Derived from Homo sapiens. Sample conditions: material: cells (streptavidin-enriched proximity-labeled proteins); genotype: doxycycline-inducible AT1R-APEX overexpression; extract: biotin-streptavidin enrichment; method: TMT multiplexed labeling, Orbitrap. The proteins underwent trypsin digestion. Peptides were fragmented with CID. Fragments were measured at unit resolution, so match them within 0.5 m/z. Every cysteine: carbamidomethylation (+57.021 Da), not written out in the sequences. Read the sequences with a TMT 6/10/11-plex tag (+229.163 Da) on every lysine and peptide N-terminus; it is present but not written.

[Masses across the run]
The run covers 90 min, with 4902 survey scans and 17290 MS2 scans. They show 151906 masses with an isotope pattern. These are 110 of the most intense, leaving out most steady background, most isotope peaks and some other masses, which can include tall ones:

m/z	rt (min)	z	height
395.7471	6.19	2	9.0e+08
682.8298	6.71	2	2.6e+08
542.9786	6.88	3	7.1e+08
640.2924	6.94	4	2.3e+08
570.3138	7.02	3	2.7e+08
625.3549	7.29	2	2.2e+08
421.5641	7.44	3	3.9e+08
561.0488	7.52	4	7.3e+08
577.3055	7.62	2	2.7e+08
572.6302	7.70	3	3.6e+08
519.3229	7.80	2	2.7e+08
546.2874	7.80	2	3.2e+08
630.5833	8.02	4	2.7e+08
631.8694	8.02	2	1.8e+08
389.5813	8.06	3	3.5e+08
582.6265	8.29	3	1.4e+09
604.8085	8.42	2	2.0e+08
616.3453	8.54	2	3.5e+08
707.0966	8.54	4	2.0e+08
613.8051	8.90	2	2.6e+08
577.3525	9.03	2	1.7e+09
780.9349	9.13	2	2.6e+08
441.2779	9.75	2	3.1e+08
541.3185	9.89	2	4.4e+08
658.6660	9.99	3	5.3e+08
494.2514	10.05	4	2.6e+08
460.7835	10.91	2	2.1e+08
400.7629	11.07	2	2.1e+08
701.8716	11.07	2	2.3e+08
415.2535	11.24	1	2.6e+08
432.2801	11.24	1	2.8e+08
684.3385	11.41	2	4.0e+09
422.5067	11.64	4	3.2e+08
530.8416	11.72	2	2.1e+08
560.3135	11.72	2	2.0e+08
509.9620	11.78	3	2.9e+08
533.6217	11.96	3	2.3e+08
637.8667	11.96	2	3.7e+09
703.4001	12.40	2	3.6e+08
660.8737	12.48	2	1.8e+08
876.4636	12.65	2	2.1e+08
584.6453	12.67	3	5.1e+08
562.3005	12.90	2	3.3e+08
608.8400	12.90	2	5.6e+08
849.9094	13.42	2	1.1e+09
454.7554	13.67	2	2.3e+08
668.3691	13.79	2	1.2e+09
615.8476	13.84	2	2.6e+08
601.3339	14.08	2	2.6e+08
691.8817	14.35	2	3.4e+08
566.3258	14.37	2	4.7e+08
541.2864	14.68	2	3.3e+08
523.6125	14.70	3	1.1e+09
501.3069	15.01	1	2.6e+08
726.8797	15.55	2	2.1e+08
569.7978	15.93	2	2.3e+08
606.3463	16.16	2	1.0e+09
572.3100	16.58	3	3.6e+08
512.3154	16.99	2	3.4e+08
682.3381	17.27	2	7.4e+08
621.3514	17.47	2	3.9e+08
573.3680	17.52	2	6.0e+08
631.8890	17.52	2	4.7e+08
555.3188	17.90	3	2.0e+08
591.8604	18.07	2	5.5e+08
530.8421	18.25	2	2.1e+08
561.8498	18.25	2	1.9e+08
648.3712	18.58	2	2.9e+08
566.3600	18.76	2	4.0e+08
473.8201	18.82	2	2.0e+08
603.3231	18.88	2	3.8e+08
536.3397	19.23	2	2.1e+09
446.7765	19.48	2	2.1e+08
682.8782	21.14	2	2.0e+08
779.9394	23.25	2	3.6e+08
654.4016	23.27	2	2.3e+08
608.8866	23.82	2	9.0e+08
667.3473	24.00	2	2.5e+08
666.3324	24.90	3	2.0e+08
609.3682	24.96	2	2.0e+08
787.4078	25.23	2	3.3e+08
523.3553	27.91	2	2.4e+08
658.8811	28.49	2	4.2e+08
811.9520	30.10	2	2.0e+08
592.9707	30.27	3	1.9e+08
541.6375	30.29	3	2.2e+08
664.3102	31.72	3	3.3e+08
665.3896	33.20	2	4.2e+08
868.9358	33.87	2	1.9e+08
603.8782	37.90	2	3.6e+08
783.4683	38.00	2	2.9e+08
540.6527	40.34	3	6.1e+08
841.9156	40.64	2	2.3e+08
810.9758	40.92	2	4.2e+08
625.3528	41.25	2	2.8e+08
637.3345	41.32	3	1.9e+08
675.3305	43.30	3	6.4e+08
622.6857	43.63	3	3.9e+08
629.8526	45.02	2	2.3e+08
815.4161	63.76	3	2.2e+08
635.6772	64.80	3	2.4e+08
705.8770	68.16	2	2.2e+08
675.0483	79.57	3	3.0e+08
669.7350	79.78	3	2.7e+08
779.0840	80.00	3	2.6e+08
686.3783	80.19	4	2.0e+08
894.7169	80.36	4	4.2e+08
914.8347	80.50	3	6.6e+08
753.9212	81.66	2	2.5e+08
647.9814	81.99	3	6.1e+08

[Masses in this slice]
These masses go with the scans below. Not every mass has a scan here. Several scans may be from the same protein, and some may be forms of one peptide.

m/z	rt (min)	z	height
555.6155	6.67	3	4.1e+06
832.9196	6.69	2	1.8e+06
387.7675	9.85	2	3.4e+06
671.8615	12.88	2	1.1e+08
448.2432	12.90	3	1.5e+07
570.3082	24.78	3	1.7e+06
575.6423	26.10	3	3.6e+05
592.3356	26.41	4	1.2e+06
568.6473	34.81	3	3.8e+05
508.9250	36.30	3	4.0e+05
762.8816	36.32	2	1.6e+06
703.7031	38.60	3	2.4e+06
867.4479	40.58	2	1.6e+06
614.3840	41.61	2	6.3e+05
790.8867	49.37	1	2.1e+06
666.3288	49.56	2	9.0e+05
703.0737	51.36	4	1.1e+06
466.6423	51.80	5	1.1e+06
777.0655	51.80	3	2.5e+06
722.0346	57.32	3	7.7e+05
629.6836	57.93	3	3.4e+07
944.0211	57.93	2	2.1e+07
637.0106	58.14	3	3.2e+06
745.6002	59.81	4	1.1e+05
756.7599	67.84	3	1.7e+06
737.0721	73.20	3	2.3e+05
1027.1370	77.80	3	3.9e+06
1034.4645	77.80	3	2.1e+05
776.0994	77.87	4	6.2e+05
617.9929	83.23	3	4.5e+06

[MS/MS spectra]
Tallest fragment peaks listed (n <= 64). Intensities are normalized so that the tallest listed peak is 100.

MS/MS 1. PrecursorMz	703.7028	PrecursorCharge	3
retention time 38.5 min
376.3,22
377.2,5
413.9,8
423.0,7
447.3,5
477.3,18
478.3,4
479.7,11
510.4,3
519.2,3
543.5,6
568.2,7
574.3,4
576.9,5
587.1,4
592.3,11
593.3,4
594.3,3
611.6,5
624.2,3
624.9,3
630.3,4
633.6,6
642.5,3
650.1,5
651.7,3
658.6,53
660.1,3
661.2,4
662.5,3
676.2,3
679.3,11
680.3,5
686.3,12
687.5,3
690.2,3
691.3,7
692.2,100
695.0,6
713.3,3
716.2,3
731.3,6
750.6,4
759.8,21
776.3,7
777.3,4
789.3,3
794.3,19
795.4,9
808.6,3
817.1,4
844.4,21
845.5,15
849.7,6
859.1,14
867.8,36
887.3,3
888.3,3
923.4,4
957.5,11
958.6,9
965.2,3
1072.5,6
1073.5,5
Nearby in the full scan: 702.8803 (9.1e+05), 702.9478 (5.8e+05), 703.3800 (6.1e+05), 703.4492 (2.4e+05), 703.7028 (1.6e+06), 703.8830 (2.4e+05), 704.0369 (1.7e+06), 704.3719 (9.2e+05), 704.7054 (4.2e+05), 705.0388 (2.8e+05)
Fragment ions:
376.3 → y1 +K
477.3 → y2 +T
592.3 → y3 +D
679.3 → y4 +S
794.3 → y5 +D
923.4 → y6 +E
519.2 → y7(2+) +N
630.3 → b4
731.3 → b5 +T
844.4 → b6 +I
957.5 → b7 +L
479.7 → b7(2+)
1072.5 → b8 +D
658.6 → b10(2+) +NE
759.8 → b12(2+) +DS
867.8 → b14(2+) +DT
574.3 → y3-H2O
713.3 → b5-H2O
377.2 → y1 isotope
478.3 → y2 isotope
593.3 → y3 isotope
680.3 → y4 isotope
795.4 → y5 isotope
Possible sequences:
1. ALESTILDNEDSDTK - 99%

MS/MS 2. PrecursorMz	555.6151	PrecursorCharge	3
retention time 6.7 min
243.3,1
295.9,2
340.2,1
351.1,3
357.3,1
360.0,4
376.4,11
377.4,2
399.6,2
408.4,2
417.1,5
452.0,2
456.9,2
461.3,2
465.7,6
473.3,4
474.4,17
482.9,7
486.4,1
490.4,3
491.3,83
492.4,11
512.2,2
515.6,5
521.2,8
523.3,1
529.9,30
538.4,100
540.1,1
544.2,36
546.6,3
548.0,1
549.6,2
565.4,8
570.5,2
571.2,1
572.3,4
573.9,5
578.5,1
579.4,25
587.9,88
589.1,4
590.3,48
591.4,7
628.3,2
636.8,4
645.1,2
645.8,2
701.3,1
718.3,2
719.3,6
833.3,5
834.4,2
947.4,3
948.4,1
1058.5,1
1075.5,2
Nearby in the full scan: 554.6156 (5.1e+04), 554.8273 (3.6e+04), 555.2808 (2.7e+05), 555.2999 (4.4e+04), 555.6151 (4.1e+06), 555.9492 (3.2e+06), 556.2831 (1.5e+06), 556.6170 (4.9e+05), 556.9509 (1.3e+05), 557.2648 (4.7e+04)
Fragment ions:
376.4 → y1 +K
491.3 → y2 +D
461.3 → b2 +CA
719.3 → b4 +EE
833.3 → b5 +N
947.4 → b6 +N
587.9 → b8(2+) +QV
473.3 → y2-H2O
538.4 → y7(2+) or b7(2+)
590.3 → y3 or b3
549.6 → parent-H2O(3+)
377.4 → y1 isotope
492.4 → y2 isotope
834.4 → b5 isotope
948.4 → b6 isotope
Possible sequences:
1. CAEENNQVDK - 99%

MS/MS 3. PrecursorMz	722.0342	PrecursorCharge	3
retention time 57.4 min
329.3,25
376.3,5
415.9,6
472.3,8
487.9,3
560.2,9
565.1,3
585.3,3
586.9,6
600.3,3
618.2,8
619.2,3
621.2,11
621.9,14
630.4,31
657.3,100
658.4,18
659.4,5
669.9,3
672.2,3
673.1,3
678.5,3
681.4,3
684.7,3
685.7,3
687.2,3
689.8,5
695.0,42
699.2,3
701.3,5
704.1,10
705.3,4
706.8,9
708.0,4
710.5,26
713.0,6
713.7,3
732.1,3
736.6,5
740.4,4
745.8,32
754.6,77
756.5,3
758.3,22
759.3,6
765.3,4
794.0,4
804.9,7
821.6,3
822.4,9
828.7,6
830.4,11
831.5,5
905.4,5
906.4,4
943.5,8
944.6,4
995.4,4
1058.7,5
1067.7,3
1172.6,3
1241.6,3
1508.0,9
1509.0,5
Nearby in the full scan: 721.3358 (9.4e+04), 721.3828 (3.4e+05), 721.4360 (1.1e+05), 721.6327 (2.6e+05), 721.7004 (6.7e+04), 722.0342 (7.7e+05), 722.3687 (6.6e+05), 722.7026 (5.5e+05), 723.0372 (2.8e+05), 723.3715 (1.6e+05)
Fragment ions:
560.2 → y4
657.3 → y5 +P
329.3 → y5(2+)
758.3 → y6 +T
905.4 → y7 +F
618.2 → b4
830.4 → b6 +VL
943.5 → b7 +L
1058.7 → b8 +D
1172.6 → b9 +N
586.9 → b9(2+)
630.4 → b10(2+) +S
704.1 → b11(2+) +F
754.6 → b12(2+) +T
995.4 → b16(2+)
822.4 → y14-H2O(2+)
600.3 → b4-H2O
1241.6 → b10-H2O
621.2 → b10-H2O(2+)
695.0 → b11-H2O(2+)
745.8 → b12-H2O(2+)
619.2 → b4 isotope
658.4 → y5 isotope
759.3 → y6 isotope
944.6 → b7 isotope
Possible sequences:
1. SVSDVLLDNSFTPPCQR - 99%

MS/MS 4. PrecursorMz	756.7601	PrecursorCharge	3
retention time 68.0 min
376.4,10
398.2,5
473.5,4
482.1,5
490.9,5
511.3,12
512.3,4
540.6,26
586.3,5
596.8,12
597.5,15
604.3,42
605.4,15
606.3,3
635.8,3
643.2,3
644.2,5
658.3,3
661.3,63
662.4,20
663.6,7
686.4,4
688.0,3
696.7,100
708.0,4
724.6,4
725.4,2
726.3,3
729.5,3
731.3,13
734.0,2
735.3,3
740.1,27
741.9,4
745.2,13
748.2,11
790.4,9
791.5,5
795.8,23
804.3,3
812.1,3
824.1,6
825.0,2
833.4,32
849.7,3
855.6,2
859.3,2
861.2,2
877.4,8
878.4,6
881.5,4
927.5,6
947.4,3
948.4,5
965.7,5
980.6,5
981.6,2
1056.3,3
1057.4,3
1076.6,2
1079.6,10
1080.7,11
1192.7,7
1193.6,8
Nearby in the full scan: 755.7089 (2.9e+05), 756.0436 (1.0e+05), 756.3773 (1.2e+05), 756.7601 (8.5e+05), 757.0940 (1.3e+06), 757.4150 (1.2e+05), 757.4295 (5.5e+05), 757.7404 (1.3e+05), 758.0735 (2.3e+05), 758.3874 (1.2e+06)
Fragment ions:
376.4 → y1 +K
604.3 → y3 +PM
661.3 → y4 +G
790.4 → y5 +E
877.4 → y6 +S
948.4 → y7 +A
1076.6 → y8 +Q
745.2 → y12(2+)
398.2 → b2 +PA
511.3 → b3 +L
980.6 → b8
1079.6 → b9 +V
540.6 → b9(2+)
1192.7 → b10 +I
596.8 → b10(2+)
696.7 → b12(2+) +QA
740.1 → b13(2+) +S
833.4 → b15(2+) +EG
881.5 → b16(2+) +P
512.3 → b3 isotope
605.4 → y3 isotope
662.4 → y4 isotope
791.5 → y5 isotope
981.6 → b8 isotope
Possible sequences:
1. PALPDGSLVIQASEGPMK - 99%

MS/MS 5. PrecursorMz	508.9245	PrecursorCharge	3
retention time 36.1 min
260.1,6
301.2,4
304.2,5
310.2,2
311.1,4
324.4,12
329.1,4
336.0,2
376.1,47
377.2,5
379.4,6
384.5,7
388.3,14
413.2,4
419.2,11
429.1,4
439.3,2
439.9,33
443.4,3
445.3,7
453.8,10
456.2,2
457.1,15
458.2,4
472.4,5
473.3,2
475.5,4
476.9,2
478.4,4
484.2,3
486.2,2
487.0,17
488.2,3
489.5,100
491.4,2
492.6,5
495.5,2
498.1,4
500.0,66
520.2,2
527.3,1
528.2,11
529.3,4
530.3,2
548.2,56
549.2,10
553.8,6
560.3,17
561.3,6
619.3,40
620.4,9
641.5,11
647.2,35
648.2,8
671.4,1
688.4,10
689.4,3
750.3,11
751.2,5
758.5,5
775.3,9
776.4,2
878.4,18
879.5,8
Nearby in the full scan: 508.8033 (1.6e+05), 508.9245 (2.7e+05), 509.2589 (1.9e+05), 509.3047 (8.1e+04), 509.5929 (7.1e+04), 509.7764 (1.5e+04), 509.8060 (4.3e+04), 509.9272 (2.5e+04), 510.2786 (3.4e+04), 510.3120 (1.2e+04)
Fragment ions:
304.2 → y2 +ER
419.2 → y3 +D
548.2 → y4 +E
647.2 → y5 +V
324.4 → y5(2+)
775.3 → y6 +Q
388.3 → y6(2+)
453.8 → y7(2+) +M
619.3 → b3 +EIF
750.3 → b4 +M
878.4 → b5 +Q
439.9 → b5(2+)
489.5 → b6(2+) +V
553.8 → b7(2+) +E
549.2 → y4 isotope
620.4 → b3 isotope
648.2 → y5 isotope
751.2 → b4 isotope
776.4 → y6 isotope
879.5 → b5 isotope
Possible sequences:
1. EIFMQVEDER - 99%

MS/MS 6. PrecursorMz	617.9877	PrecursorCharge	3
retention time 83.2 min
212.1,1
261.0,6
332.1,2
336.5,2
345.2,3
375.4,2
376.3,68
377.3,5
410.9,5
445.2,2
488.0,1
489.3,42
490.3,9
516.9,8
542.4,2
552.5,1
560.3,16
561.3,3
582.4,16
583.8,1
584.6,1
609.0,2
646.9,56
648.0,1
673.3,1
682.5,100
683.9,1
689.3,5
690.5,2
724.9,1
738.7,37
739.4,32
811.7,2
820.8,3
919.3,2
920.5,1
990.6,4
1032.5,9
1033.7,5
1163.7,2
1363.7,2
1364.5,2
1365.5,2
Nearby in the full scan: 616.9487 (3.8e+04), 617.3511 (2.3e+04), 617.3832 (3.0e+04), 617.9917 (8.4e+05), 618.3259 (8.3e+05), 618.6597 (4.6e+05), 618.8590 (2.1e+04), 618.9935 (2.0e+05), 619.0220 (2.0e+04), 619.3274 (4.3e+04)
Fragment ions:
489.3 → y4
560.3 → y5 +A
689.3 → y6 +E
582.4 → b7(2+)
646.9 → b8(2+) +E
1363.7 → b9 +A
682.5 → b9(2+)
561.3 → y5 isotope
Possible sequences:
1. DYQRELEEARASR - 65%

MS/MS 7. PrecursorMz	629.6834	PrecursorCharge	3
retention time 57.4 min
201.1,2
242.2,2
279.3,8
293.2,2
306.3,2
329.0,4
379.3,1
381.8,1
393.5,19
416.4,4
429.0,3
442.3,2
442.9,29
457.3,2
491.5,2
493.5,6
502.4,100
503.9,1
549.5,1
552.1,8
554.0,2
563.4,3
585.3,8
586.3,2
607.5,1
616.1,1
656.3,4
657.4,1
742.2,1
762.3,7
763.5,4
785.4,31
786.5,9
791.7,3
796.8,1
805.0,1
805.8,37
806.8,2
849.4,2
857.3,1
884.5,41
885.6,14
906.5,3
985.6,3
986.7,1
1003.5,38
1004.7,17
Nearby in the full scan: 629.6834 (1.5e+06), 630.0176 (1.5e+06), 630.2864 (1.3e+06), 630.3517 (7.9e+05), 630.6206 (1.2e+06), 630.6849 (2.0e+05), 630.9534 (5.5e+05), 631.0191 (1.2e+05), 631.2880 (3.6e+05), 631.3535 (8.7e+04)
Fragment ions:
762.3 → y6
849.4 → y7 +S
906.5 → y8 +G
1003.5 → y9 +P
502.4 → y9(2+)
457.3 → b2 +QV
585.3 → b3 +Q
656.3 → b4 +A
785.4 → b5 +E
393.5 → b5(2+)
884.5 → b6 +V
442.9 → b6(2+)
563.4 → b9(2+) +PGS
985.6 → y9-H2O
552.1 → y10(2+) or y4
586.3 → b3 isotope
657.4 → b4 isotope
786.5 → b5 isotope
885.6 → b6 isotope
986.7 → y9-H2O isotope
Possible sequences:
1. QVQAEVPGSPIFVMR - 99%

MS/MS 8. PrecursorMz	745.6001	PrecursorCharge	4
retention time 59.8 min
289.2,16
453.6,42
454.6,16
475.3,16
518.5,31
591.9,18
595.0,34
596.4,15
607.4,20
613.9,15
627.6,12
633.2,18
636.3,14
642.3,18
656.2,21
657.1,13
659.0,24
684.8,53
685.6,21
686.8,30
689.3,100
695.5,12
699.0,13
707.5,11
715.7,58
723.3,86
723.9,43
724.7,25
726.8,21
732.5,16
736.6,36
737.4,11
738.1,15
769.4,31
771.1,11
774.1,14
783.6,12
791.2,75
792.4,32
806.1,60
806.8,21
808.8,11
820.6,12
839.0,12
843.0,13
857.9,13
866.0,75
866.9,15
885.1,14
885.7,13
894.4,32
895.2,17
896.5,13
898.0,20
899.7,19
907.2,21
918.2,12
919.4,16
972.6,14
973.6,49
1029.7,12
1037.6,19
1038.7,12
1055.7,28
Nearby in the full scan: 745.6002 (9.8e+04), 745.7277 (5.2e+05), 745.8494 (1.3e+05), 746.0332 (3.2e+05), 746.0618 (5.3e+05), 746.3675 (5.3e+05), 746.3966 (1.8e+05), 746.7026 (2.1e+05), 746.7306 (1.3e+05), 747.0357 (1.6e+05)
Fragment ions:
289.2 → y2 +NR
475.3 → y4 +GE
699.0 → y11(2+)
806.1 → y13(2+) +SQ
899.7 → y15(2+) +AD
1037.6 → y17(2+) +EF
656.2 → b6
769.4 → b7 +L
453.6 → b8(2+) +H
518.5 → b9(2+) +E
591.9 → b10(2+) +F
684.8 → b12(2+) +AD
866.0 → b15(2+) +SQF
894.4 → b16(2+) +G
Possible sequences:
1. VAAAGGLHEFADSQFGHCFSWGENR - 99%

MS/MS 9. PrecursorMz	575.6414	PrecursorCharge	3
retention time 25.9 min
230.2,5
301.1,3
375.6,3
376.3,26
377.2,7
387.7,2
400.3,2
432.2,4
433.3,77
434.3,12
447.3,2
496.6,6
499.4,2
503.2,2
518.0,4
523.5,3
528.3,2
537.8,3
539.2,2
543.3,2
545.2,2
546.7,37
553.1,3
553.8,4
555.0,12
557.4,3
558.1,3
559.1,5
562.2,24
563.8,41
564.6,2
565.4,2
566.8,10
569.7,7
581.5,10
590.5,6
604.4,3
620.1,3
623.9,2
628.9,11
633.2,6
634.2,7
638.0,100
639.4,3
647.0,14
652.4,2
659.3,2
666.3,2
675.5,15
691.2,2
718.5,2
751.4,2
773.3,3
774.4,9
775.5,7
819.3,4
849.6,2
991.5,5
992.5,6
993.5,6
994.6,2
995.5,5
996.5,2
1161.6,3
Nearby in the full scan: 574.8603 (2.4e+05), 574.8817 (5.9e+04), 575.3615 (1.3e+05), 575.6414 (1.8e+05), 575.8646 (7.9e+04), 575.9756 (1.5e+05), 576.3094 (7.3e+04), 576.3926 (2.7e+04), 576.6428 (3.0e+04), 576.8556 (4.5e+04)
Fragment ions:
376.3 → y1 +K
433.3 → y2 +G
518.0 → y8(2+)
503.2 → b2 +CI
634.2 → b3 +M
819.3 → b5 +GQ
991.5 → b7 +DG
590.5 → b9(2+) +TS
647.0 → b10(2+) +L
675.5 → b11(2+) +G
774.4 → y6-NH3
1161.6 → b9-H2O
581.5 → b9-H2O(2+)
638.0 → b10-H2O(2+)
546.7 → b8(2+) or y9(2+)
377.2 → y1 isotope
434.3 → y2 isotope
Possible sequences:
1. CIMGQDGTSLGK - 99%

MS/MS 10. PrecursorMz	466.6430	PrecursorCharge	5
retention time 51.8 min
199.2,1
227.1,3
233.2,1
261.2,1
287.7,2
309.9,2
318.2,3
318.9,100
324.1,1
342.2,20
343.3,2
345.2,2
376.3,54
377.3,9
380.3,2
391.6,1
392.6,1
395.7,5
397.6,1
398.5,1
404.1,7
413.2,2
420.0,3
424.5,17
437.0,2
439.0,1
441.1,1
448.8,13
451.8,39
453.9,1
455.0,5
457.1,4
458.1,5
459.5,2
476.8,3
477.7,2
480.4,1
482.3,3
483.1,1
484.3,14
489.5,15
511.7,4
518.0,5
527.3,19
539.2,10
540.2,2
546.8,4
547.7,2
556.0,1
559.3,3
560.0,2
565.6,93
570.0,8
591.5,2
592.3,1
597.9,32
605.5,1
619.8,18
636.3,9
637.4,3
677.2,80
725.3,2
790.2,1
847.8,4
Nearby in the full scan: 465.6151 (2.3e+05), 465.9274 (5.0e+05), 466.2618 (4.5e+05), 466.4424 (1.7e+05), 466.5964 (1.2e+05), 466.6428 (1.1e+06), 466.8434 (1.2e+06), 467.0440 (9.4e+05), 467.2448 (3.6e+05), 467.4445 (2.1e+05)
Fragment ions:
376.3 → y1 +K
539.2 → y2 +Y
636.3 → y3 +P
318.9 → y3(2+)
489.5 → y6(2+) +PED
546.8 → y7(2+) +D
476.8 → b6(2+)
570.0 → b7(2+) +W
619.8 → b8(2+) +V
677.2 → b9(2+) +D
451.8 → b9(3+)
484.3 → b10(3+) +P
527.3 → b11(3+) +E
565.6 → b12(3+) +D
597.9 → b13(3+) +P
377.3 → y1 isotope
540.2 → y2 isotope
637.4 → y3 isotope
Possible sequences:
1. HMFHVAWVDPEDPYK - 98%

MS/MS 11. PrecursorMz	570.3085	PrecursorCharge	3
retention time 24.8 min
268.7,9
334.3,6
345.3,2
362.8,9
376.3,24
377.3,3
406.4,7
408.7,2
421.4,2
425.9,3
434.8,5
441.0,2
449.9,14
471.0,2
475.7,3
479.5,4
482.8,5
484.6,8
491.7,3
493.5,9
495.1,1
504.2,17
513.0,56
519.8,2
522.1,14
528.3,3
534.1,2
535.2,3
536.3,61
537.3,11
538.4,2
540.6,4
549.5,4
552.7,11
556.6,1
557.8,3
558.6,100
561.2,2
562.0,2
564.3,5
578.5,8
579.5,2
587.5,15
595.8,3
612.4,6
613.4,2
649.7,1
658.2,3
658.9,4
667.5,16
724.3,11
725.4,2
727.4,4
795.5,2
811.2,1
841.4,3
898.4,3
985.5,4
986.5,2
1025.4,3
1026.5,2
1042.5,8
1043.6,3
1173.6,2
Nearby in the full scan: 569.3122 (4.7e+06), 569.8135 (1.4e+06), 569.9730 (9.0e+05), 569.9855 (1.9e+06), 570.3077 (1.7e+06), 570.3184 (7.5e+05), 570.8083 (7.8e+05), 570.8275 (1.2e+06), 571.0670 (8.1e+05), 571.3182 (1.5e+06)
Fragment ions:
376.3 → y1 +K
536.3 → y2 +C
268.7 → y2(2+)
334.3 → y3(2+) +M
724.3 → y4 +G
362.8 → y4(2+)
434.8 → y6(2+) +GS
491.7 → y7(2+) +N
612.4 → b4
727.4 → b5 +D
841.4 → b6 +N
898.4 → b7 +G
449.9 → b7(2+)
985.5 → b8 +S
493.5 → b8(2+)
1042.5 → b9 +G
522.1 → b9(2+)
1173.6 → b10 +M
587.5 → b10(2+)
667.5 → b11(2+) +C
513.0 → b9-H2O(2+)
578.5 → b10-H2O(2+)
377.3 → y1 isotope
537.3 → y2 isotope
613.4 → b4 isotope
725.4 → y4 isotope
986.5 → b8 isotope
1043.6 → b9 isotope
Possible sequences:
1. ALVVDNGSGMCK - 99%

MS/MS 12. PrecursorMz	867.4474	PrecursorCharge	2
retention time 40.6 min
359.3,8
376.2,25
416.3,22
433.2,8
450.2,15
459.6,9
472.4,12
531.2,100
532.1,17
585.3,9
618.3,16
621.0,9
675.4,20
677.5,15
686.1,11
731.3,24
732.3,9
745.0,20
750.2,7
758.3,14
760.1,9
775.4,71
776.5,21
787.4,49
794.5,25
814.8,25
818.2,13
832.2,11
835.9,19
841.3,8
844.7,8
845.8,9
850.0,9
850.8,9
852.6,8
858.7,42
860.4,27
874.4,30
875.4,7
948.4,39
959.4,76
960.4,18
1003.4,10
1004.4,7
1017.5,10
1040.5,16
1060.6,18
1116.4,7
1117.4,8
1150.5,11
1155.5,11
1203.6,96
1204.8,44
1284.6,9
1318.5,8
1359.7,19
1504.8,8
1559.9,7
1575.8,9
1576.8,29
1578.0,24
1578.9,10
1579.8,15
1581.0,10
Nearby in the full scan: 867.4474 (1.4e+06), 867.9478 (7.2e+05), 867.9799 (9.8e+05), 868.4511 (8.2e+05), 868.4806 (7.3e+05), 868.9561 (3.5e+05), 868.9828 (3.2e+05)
Fragment ions:
450.2 → y3 +QFR
775.4 → y6 +PVE
874.4 → y7 +V
1003.4 → y8 +E
1116.4 → y9 +L
1203.6 → y10 +S
1318.5 → y11 +D
416.3 → b2 +GE
531.2 → b3 +D
618.3 → b4 +S
731.3 → b5 +L
860.4 → b6 +E
959.4 → b7 +V
1155.5 → b9 +PV
1284.6 → b10 +E
1559.9 → b12 +QF
433.2 → y3-NH3
758.3 → y6-NH3
858.7 → parent-H2O(2+)
532.1 → b3 isotope
732.3 → b5 isotope
776.5 → y6 isotope
875.4 → y7 isotope
960.4 → b7 isotope
1004.4 → y8 isotope
1204.8 → y10 isotope
Possible sequences:
1. GEDSLEVPVEQFR - 99%

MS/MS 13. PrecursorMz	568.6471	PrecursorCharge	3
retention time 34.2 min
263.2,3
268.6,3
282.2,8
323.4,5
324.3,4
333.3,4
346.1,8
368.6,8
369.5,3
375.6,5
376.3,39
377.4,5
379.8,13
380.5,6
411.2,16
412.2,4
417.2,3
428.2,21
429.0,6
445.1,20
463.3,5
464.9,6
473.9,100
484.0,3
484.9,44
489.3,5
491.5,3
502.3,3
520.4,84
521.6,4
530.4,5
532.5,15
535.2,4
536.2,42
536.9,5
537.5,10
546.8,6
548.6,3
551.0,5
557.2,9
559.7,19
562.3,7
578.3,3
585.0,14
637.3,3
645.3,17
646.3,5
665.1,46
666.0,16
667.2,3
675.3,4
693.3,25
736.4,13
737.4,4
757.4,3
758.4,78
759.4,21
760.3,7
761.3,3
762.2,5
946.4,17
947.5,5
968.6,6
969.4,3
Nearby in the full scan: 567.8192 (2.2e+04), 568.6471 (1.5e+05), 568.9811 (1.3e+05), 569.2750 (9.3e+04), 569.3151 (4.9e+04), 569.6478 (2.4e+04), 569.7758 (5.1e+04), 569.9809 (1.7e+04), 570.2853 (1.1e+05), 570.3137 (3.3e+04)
Fragment ions:
376.3 → y1 +K
536.2 → y2 +C
736.4 → y4 +AE
368.6 → y4(2+)
946.4 → y6 +PL
473.9 → y6(2+)
530.4 → y7(2+) +L
645.3 → b4
758.4 → b5 +L
379.8 → b5(2+)
428.2 → b6(2+) +P
968.6 → b7 +L
484.9 → b7(2+)
520.4 → b8(2+) +A
585.0 → b9(2+) +E
665.1 → y3 or b10(2+)
377.4 → y1 isotope
646.3 → b4 isotope
737.4 → y4 isotope
759.4 → b5 isotope
947.5 → y6 isotope
969.4 → b7 isotope
Possible sequences:
1. SPCALPLAECK - 99%

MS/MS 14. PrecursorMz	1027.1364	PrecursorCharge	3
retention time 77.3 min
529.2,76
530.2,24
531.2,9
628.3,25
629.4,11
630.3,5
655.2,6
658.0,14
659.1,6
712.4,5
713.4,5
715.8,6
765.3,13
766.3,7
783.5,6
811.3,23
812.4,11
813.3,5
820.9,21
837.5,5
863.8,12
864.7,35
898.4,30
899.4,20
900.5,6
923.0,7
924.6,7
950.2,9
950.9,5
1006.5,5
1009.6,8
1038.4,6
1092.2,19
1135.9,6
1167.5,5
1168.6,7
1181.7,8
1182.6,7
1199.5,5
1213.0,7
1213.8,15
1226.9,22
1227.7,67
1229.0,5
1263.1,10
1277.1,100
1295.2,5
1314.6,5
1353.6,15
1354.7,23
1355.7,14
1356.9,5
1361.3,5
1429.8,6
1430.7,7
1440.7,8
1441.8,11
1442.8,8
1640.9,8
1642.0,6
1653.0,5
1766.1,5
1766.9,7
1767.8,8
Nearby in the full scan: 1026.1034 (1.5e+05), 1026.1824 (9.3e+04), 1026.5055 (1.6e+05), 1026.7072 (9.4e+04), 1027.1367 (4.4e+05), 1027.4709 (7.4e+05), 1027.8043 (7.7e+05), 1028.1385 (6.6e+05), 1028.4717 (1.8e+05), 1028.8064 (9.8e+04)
Fragment ions:
529.2 → y4
628.3 → y5 +V
765.3 → y6 +H
1038.4 → y9 +DSA
1167.5 → y10 +E
1314.6 → y11 +F
658.0 → y11(2+)
950.2 → y17(2+)
1213.0 → y22(2+)
655.2 → b3 +MMY
712.4 → b4 +G
811.3 → b5 +V
898.4 → b6 +S
1181.7 → b8 +PW
1353.6 → b10 +GD
1440.7 → b11 +S
1226.9 → b20(2+)
863.8 → y15(2+) or y23(3+)
530.2 → y4 isotope
629.4 → y5 isotope
766.3 → y6 isotope
812.4 → b5 isotope
899.4 → b6 isotope
1182.6 → b8 isotope
Possible sequences:
1. MMYGVSPWGDSPIDFEDSAHVPCPR - 99%

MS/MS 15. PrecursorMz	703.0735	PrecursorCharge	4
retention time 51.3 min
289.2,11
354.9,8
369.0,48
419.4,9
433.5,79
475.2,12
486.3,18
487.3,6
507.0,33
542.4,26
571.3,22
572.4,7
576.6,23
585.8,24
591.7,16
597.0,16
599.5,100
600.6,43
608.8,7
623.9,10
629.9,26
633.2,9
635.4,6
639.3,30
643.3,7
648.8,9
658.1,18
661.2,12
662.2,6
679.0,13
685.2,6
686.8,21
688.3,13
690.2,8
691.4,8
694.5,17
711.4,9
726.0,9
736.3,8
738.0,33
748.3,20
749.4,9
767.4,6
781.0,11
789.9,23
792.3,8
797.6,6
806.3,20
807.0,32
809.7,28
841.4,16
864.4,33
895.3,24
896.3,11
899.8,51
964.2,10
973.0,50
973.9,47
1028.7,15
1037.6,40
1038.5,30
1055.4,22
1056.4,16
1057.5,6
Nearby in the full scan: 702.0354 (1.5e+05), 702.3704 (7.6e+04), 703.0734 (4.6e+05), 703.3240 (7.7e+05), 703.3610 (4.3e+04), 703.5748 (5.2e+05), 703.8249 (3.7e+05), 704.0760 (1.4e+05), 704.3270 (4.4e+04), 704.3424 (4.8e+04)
Compared with scan 8, this peptide measures about 170.11 Da lighter. The peaks in common include that scan's y2, y4, y13(2+), y15(2+) and y17(2+). Moved by the same mass, divided by the ion's charge: that scan's b6 to 486.3 (b4 here), b7 to 599.5 (b5 here), b8(2+) to 369.0 (b6(2+) here), b9(2+) to 433.5 (b7(2+) here), b10(2+) to 507.0 (b8(2+) here).
Fragment ions:
289.2 → y2 +NR
475.2 → y4 +GE
661.2 → y5 +W
748.3 → y6 +S
895.3 → y7 +F
1055.4 → y8 +C
597.0 → y9(2+) +H
806.3 → y13(2+)
864.4 → y14(2+) +D
899.8 → y15(2+) +A
973.0 → y16(2+) +F
1037.6 → y17(2+) +E
738.0 → y18(3+) +H
486.3 → b4
599.5 → b5 +L
736.3 → b6 +H
369.0 → b6(2+)
433.5 → b7(2+) +E
507.0 → b8(2+) +F
542.4 → b9(2+) +A
781.0 → b13(2+)
809.7 → b14(2+) +G
585.8 → b15(3+) +H
639.3 → b16(3+) +C
688.3 → b17(3+) +F
841.4 → b21(3+)
487.3 → b4 isotope
600.6 → b5 isotope
662.2 → y5 isotope
749.4 → y6 isotope
896.3 → y7 isotope
1056.4 → y8 isotope
Possible sequences:
1. AAGGLHEFADSQFGHCFSWGENR - 99%

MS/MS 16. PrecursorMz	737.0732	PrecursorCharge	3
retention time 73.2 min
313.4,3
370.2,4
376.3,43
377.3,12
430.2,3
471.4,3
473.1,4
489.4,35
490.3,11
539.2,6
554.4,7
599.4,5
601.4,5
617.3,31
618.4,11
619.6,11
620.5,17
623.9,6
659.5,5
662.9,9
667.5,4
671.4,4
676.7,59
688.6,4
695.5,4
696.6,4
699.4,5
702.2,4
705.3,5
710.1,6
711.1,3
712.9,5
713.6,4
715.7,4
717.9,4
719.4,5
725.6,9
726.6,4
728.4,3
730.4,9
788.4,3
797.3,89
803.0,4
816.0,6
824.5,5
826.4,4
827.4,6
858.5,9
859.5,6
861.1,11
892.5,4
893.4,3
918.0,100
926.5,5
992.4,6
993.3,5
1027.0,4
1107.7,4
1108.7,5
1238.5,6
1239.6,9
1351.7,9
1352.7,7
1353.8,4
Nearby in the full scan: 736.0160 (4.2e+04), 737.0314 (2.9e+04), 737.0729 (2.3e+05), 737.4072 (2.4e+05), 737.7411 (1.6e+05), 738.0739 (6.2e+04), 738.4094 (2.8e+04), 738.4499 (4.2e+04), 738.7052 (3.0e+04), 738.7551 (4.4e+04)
Fragment ions:
376.3 → y1 +K
489.4 → y2 +L
617.3 → y3 +Q
730.4 → y4 +L
858.5 → y5 +Q
992.4 → b7
1107.7 → b8 +D
554.4 → b8(2+)
1238.5 → b9 +M
1351.7 → b10 +I
676.7 → b10(2+)
797.3 → b12(2+) +QL
861.1 → b13(2+) +Q
471.4 → y2-H2O
599.4 → y3-H2O
377.3 → y1 isotope
490.3 → y2 isotope
618.4 → y3 isotope
859.5 → y5 isotope
993.3 → b7 isotope
1352.7 → b10 isotope
Possible sequences:
1. LCSSTDVDMIQLQLK - 99%

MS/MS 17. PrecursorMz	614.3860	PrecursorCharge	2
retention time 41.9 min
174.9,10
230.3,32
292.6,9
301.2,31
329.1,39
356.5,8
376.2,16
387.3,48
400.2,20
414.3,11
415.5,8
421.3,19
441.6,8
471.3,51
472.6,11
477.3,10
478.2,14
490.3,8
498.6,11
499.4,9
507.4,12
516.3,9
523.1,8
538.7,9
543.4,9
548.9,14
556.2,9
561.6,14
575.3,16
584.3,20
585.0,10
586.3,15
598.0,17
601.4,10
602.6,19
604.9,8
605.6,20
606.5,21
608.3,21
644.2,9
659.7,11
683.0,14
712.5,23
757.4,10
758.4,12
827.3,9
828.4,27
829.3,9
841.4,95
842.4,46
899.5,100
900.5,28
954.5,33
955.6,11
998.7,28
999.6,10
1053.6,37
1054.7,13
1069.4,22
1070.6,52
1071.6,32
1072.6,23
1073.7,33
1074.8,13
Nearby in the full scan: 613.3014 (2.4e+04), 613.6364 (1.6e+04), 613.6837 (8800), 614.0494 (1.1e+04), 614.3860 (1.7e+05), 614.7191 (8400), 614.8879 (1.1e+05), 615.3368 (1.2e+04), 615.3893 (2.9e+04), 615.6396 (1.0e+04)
Fragment ions:
174.9 → y1 +R
387.3 → y3 +IV
516.3 → y4 +E
644.2 → y5 +Q
757.4 → y6 +L
828.4 → y7 +A
899.5 → y8 +A
329.1 → b1 +V
400.2 → b2 +A
471.3 → b3 +A
584.3 → b4 +L
712.5 → b5 +Q
841.4 → b6 +E
954.5 → b7 +I
1053.6 → b8 +V
301.2 → a1
605.6 → parent-H2O(2+)
829.3 → y7 isotope
842.4 → b6 isotope
900.5 → y8 isotope
955.6 → b7 isotope
1054.7 → b8 isotope
Possible sequences:
1. VAALQEIVR - 99%

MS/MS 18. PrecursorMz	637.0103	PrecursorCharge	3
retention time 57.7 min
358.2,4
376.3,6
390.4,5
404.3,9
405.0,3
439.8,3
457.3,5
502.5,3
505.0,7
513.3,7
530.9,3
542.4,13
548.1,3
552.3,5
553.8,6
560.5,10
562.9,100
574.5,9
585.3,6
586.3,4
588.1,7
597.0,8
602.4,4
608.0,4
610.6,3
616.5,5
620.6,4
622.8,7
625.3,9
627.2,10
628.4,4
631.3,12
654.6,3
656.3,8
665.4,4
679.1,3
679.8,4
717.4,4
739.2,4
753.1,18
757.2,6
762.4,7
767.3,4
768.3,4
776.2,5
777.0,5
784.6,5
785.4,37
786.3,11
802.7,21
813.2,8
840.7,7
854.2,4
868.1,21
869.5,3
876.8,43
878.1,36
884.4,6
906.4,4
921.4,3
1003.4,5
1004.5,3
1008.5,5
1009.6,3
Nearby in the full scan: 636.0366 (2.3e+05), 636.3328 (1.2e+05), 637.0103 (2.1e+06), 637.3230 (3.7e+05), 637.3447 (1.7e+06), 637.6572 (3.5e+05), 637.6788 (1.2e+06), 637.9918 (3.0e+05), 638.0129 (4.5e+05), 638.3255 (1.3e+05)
Fragment ions: nothing assigned
Possible sequences: unassigned

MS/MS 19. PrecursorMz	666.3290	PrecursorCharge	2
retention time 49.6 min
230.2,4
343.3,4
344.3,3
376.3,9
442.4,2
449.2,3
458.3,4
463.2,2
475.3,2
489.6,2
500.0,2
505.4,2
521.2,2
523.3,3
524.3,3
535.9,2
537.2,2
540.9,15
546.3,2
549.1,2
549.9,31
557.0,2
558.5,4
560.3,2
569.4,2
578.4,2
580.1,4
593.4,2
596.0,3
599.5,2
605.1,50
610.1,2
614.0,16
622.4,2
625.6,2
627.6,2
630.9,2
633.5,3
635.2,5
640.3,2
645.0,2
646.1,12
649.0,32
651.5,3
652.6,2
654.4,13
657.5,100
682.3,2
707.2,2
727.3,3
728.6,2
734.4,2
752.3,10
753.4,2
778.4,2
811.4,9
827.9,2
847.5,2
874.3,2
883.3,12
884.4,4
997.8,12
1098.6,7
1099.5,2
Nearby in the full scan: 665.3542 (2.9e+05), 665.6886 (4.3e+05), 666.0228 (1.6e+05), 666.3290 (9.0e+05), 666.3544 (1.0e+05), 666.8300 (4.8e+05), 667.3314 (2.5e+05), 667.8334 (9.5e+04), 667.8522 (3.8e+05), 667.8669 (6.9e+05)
Fragment ions:
449.2 → y4
580.1 → y5 +M
727.3 → y6 +F
874.3 → y7 +F
458.3 → b2 +EV
605.1 → b3 +F
752.3 → b4 +F
883.3 → b5 +M
1098.6 → b7 +NT
734.4 → b4-H2O
657.5 → parent-H2O(2+)
753.4 → b4 isotope
884.4 → b5 isotope
1099.5 → b7 isotope
Possible sequences:
1. EVFFMNTQS - 99%

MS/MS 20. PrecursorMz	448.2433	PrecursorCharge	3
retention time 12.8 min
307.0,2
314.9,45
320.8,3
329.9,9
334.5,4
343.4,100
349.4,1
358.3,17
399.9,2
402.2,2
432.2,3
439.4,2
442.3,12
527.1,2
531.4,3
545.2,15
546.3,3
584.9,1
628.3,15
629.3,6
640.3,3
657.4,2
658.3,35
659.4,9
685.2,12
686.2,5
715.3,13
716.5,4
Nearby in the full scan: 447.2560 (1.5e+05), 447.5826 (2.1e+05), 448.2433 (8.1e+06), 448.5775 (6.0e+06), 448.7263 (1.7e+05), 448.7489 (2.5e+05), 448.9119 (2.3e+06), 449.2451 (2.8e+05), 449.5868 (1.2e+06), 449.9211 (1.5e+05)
Fragment ions:
402.2 → y3 +NLR
628.3 → y5 +PE
314.9 → y5(2+)
685.2 → y6 +G
343.4 → y6(2+)
399.9 → y7(2+) +I
545.2 → b3 +EEG
658.3 → b4 +I
329.9 → b4(2+)
715.3 → b5 +G
358.3 → b5(2+)
640.3 → b4-H2O
442.3 → parent-H2O(3+)
546.3 → b3 isotope
629.3 → y5 isotope
659.4 → b4 isotope
686.2 → y6 isotope
716.5 → b5 isotope
Possible sequences:
1. EEGIGPENLR - 99%

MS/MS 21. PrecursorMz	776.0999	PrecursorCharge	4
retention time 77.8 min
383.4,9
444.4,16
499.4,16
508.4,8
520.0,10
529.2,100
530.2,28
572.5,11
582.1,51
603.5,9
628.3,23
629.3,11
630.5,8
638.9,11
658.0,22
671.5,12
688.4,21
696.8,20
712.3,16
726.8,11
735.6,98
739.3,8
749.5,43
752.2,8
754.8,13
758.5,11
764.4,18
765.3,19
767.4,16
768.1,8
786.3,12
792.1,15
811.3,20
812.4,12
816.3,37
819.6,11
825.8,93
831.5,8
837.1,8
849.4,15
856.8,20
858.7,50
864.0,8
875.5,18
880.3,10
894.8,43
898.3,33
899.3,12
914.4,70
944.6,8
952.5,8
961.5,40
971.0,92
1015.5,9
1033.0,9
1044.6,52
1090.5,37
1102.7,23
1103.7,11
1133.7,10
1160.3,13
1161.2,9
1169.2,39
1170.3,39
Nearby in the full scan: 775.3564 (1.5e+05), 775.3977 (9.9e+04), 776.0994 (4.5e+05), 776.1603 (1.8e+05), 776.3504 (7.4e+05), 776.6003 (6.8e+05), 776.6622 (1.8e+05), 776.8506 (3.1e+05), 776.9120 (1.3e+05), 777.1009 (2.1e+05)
Compared with scan 14, this peptide measures about 21.98 Da heavier. Recurring here: that scan's b4, b5, b6, y4, y5, y6 and y11(2+).
Fragment ions:
529.2 → y4
628.3 → y5 +V
765.3 → y6 +H
658.0 → y11(2+)
726.8 → y12(2+) +D(+21.98)
831.5 → y14(2+) +PI
1102.7 → y19(2+)
735.6 → y19(3+)
816.3 → y22(3+) +GVS
914.4 → y24(3+) +MY
712.3 → b4
811.3 → b5 +V
898.3 → b6 +S
825.8 → b13(2+)
894.8 → b14(2+) +D(+21.98)
1133.7 → b18(2+)
1169.2 → b19(2+) +A
880.3 → b6-H2O
530.2 → y4 isotope
629.3 → y5 isotope
812.4 → b5 isotope
899.3 → b6 isotope
Possible sequences:
1. MMYGVSPWGDSPIDFEDSAHVPCPR with a sodium ion in place of a proton (+21.982 Da) (unlocalised) - 90%

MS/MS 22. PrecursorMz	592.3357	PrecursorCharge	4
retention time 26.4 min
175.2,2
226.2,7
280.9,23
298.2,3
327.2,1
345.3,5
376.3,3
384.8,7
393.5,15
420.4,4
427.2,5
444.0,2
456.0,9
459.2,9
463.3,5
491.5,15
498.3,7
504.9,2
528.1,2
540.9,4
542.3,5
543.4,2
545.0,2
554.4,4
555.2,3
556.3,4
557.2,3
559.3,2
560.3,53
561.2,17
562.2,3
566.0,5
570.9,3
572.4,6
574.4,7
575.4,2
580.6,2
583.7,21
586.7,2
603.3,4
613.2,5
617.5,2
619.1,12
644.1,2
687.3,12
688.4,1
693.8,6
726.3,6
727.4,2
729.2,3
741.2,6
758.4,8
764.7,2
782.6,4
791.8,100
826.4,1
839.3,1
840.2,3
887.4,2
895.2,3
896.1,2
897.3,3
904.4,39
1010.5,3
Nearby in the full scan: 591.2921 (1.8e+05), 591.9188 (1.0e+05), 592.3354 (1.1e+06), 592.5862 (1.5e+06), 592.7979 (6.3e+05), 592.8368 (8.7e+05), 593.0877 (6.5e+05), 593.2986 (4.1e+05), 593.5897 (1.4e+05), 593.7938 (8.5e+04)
Fragment ions:
376.3 → y1 +K
463.3 → y2 +S
560.3 → y3 +P
280.9 → y3(2+)
393.5 → y5(2+) +PQ
729.2 → y11(2+)
574.4 → b3 +QES
456.0 → b7(2+)
491.5 → b8(2+) +A
540.9 → b9(2+) +V
619.1 → b10(2+) +R
791.8 → b13(2+) +PFT
904.4 → b15(2+) +PQ
542.3 → y3-H2O
556.3 → b3-H2O
459.2 → a2
543.4 → y3-H2O isotope
561.2 → y3 isotope
575.4 → b3 isotope
Possible sequences:
1. QESPPAAAVRPFTPQPSK - 99%

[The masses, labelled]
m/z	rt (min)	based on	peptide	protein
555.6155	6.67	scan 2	CAEENNQVDK	SLC1A1
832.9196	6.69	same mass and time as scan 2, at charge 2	CAEENNQVDK	SLC1A1
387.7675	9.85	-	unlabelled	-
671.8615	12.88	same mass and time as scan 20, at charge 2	EEGIGPENLR	ACACA
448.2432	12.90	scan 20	EEGIGPENLR	ACACA
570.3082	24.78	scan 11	ALVVDNGSGMCK	ACTB (or a close relative)
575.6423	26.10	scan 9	CIMGQDGTSLGK	SPTLC2
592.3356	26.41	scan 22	QESPPAAAVRPFTPQPSK	TP53BP2
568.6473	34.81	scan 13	SPCALPLAECK	MTMR3
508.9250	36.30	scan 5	EIFMQVEDER	MYH10
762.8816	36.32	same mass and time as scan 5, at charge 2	EIFMQVEDER	MYH10
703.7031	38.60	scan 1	ALESTILDNEDSDTK	SLC1A1
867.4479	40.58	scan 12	GEDSLEVPVEQFR	MTMR3
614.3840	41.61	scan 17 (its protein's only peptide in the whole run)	VAALQEIVR	ALKBH8 (rests on one peptide)
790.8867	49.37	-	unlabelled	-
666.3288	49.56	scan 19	EVFFMNTQS	ACACA
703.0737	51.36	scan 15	AAGGLHEFADSQFGHCFSWGENR	ACACA
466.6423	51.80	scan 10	HMFHVAWVDPEDPYK	ACACA
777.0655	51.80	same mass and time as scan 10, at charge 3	HMFHVAWVDPEDPYK	ACACA
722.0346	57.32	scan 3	SVSDVLLDNSFTPPCQR	ACACA
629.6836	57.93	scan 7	QVQAEVPGSPIFVMR	ACACA
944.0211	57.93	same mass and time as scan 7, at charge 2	QVQAEVPGSPIFVMR	ACACA
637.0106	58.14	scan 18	unlabelled	-
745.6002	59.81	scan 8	VAAAGGLHEFADSQFGHCFSWGENR	ACACA
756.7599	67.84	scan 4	PALPDGSLVIQASEGPMK	TP53BP2
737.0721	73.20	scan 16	LCSSTDVDMIQLQLK	DOCK11
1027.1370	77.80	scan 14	MMYGVSPWGDSPIDFEDSAHVPCPR	ACACA
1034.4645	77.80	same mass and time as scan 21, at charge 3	MMYGVSPWGDSPIDFEDSAHVPCPR and a sodium ion in place of a proton (+21.982 Da), position not fixed by the fragments	ACACA
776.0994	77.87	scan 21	MMYGVSPWGDSPIDFEDSAHVPCPR, carrying a sodium ion in place of a proton (+21.982 Da) at an undetermined site	ACACA
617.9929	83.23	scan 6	DYQRELEEARASR (uncertain)	MYH10, if the peptide is right

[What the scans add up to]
- Scans 1 and 2: 2 peptides of Excitatory amino acid transporter 3 (SLC1A1, P43005). These scans cover residues 343-352 and 486-500 of its 524 residues.
- Scans 3, 7, 8, 10, 14, 15, 19, 20 and 21: 8 peptides of Acetyl-CoA carboxylase 1 (ACACA, Q13085). These scans cover residues 336-350, 478-502, 543-567, 959-967, 1216-1232, 1732-1746 and 1789-1798 of its 2346 residues.
- Scans 4 and 22: 2 peptides of Apoptosis-stimulating of p53 protein 2 (TP53BP2, Q13625). These scans cover residues 369-386 and 574-591 of its 1128 residues.
- Scans 12 and 13: 2 peptides of Phosphatidylinositol-3,5-bisphosphate 3-phosphatase MTMR3 (MTMR3, Q13615). These scans cover residues 785-797 and 913-923 of its 1198 residues.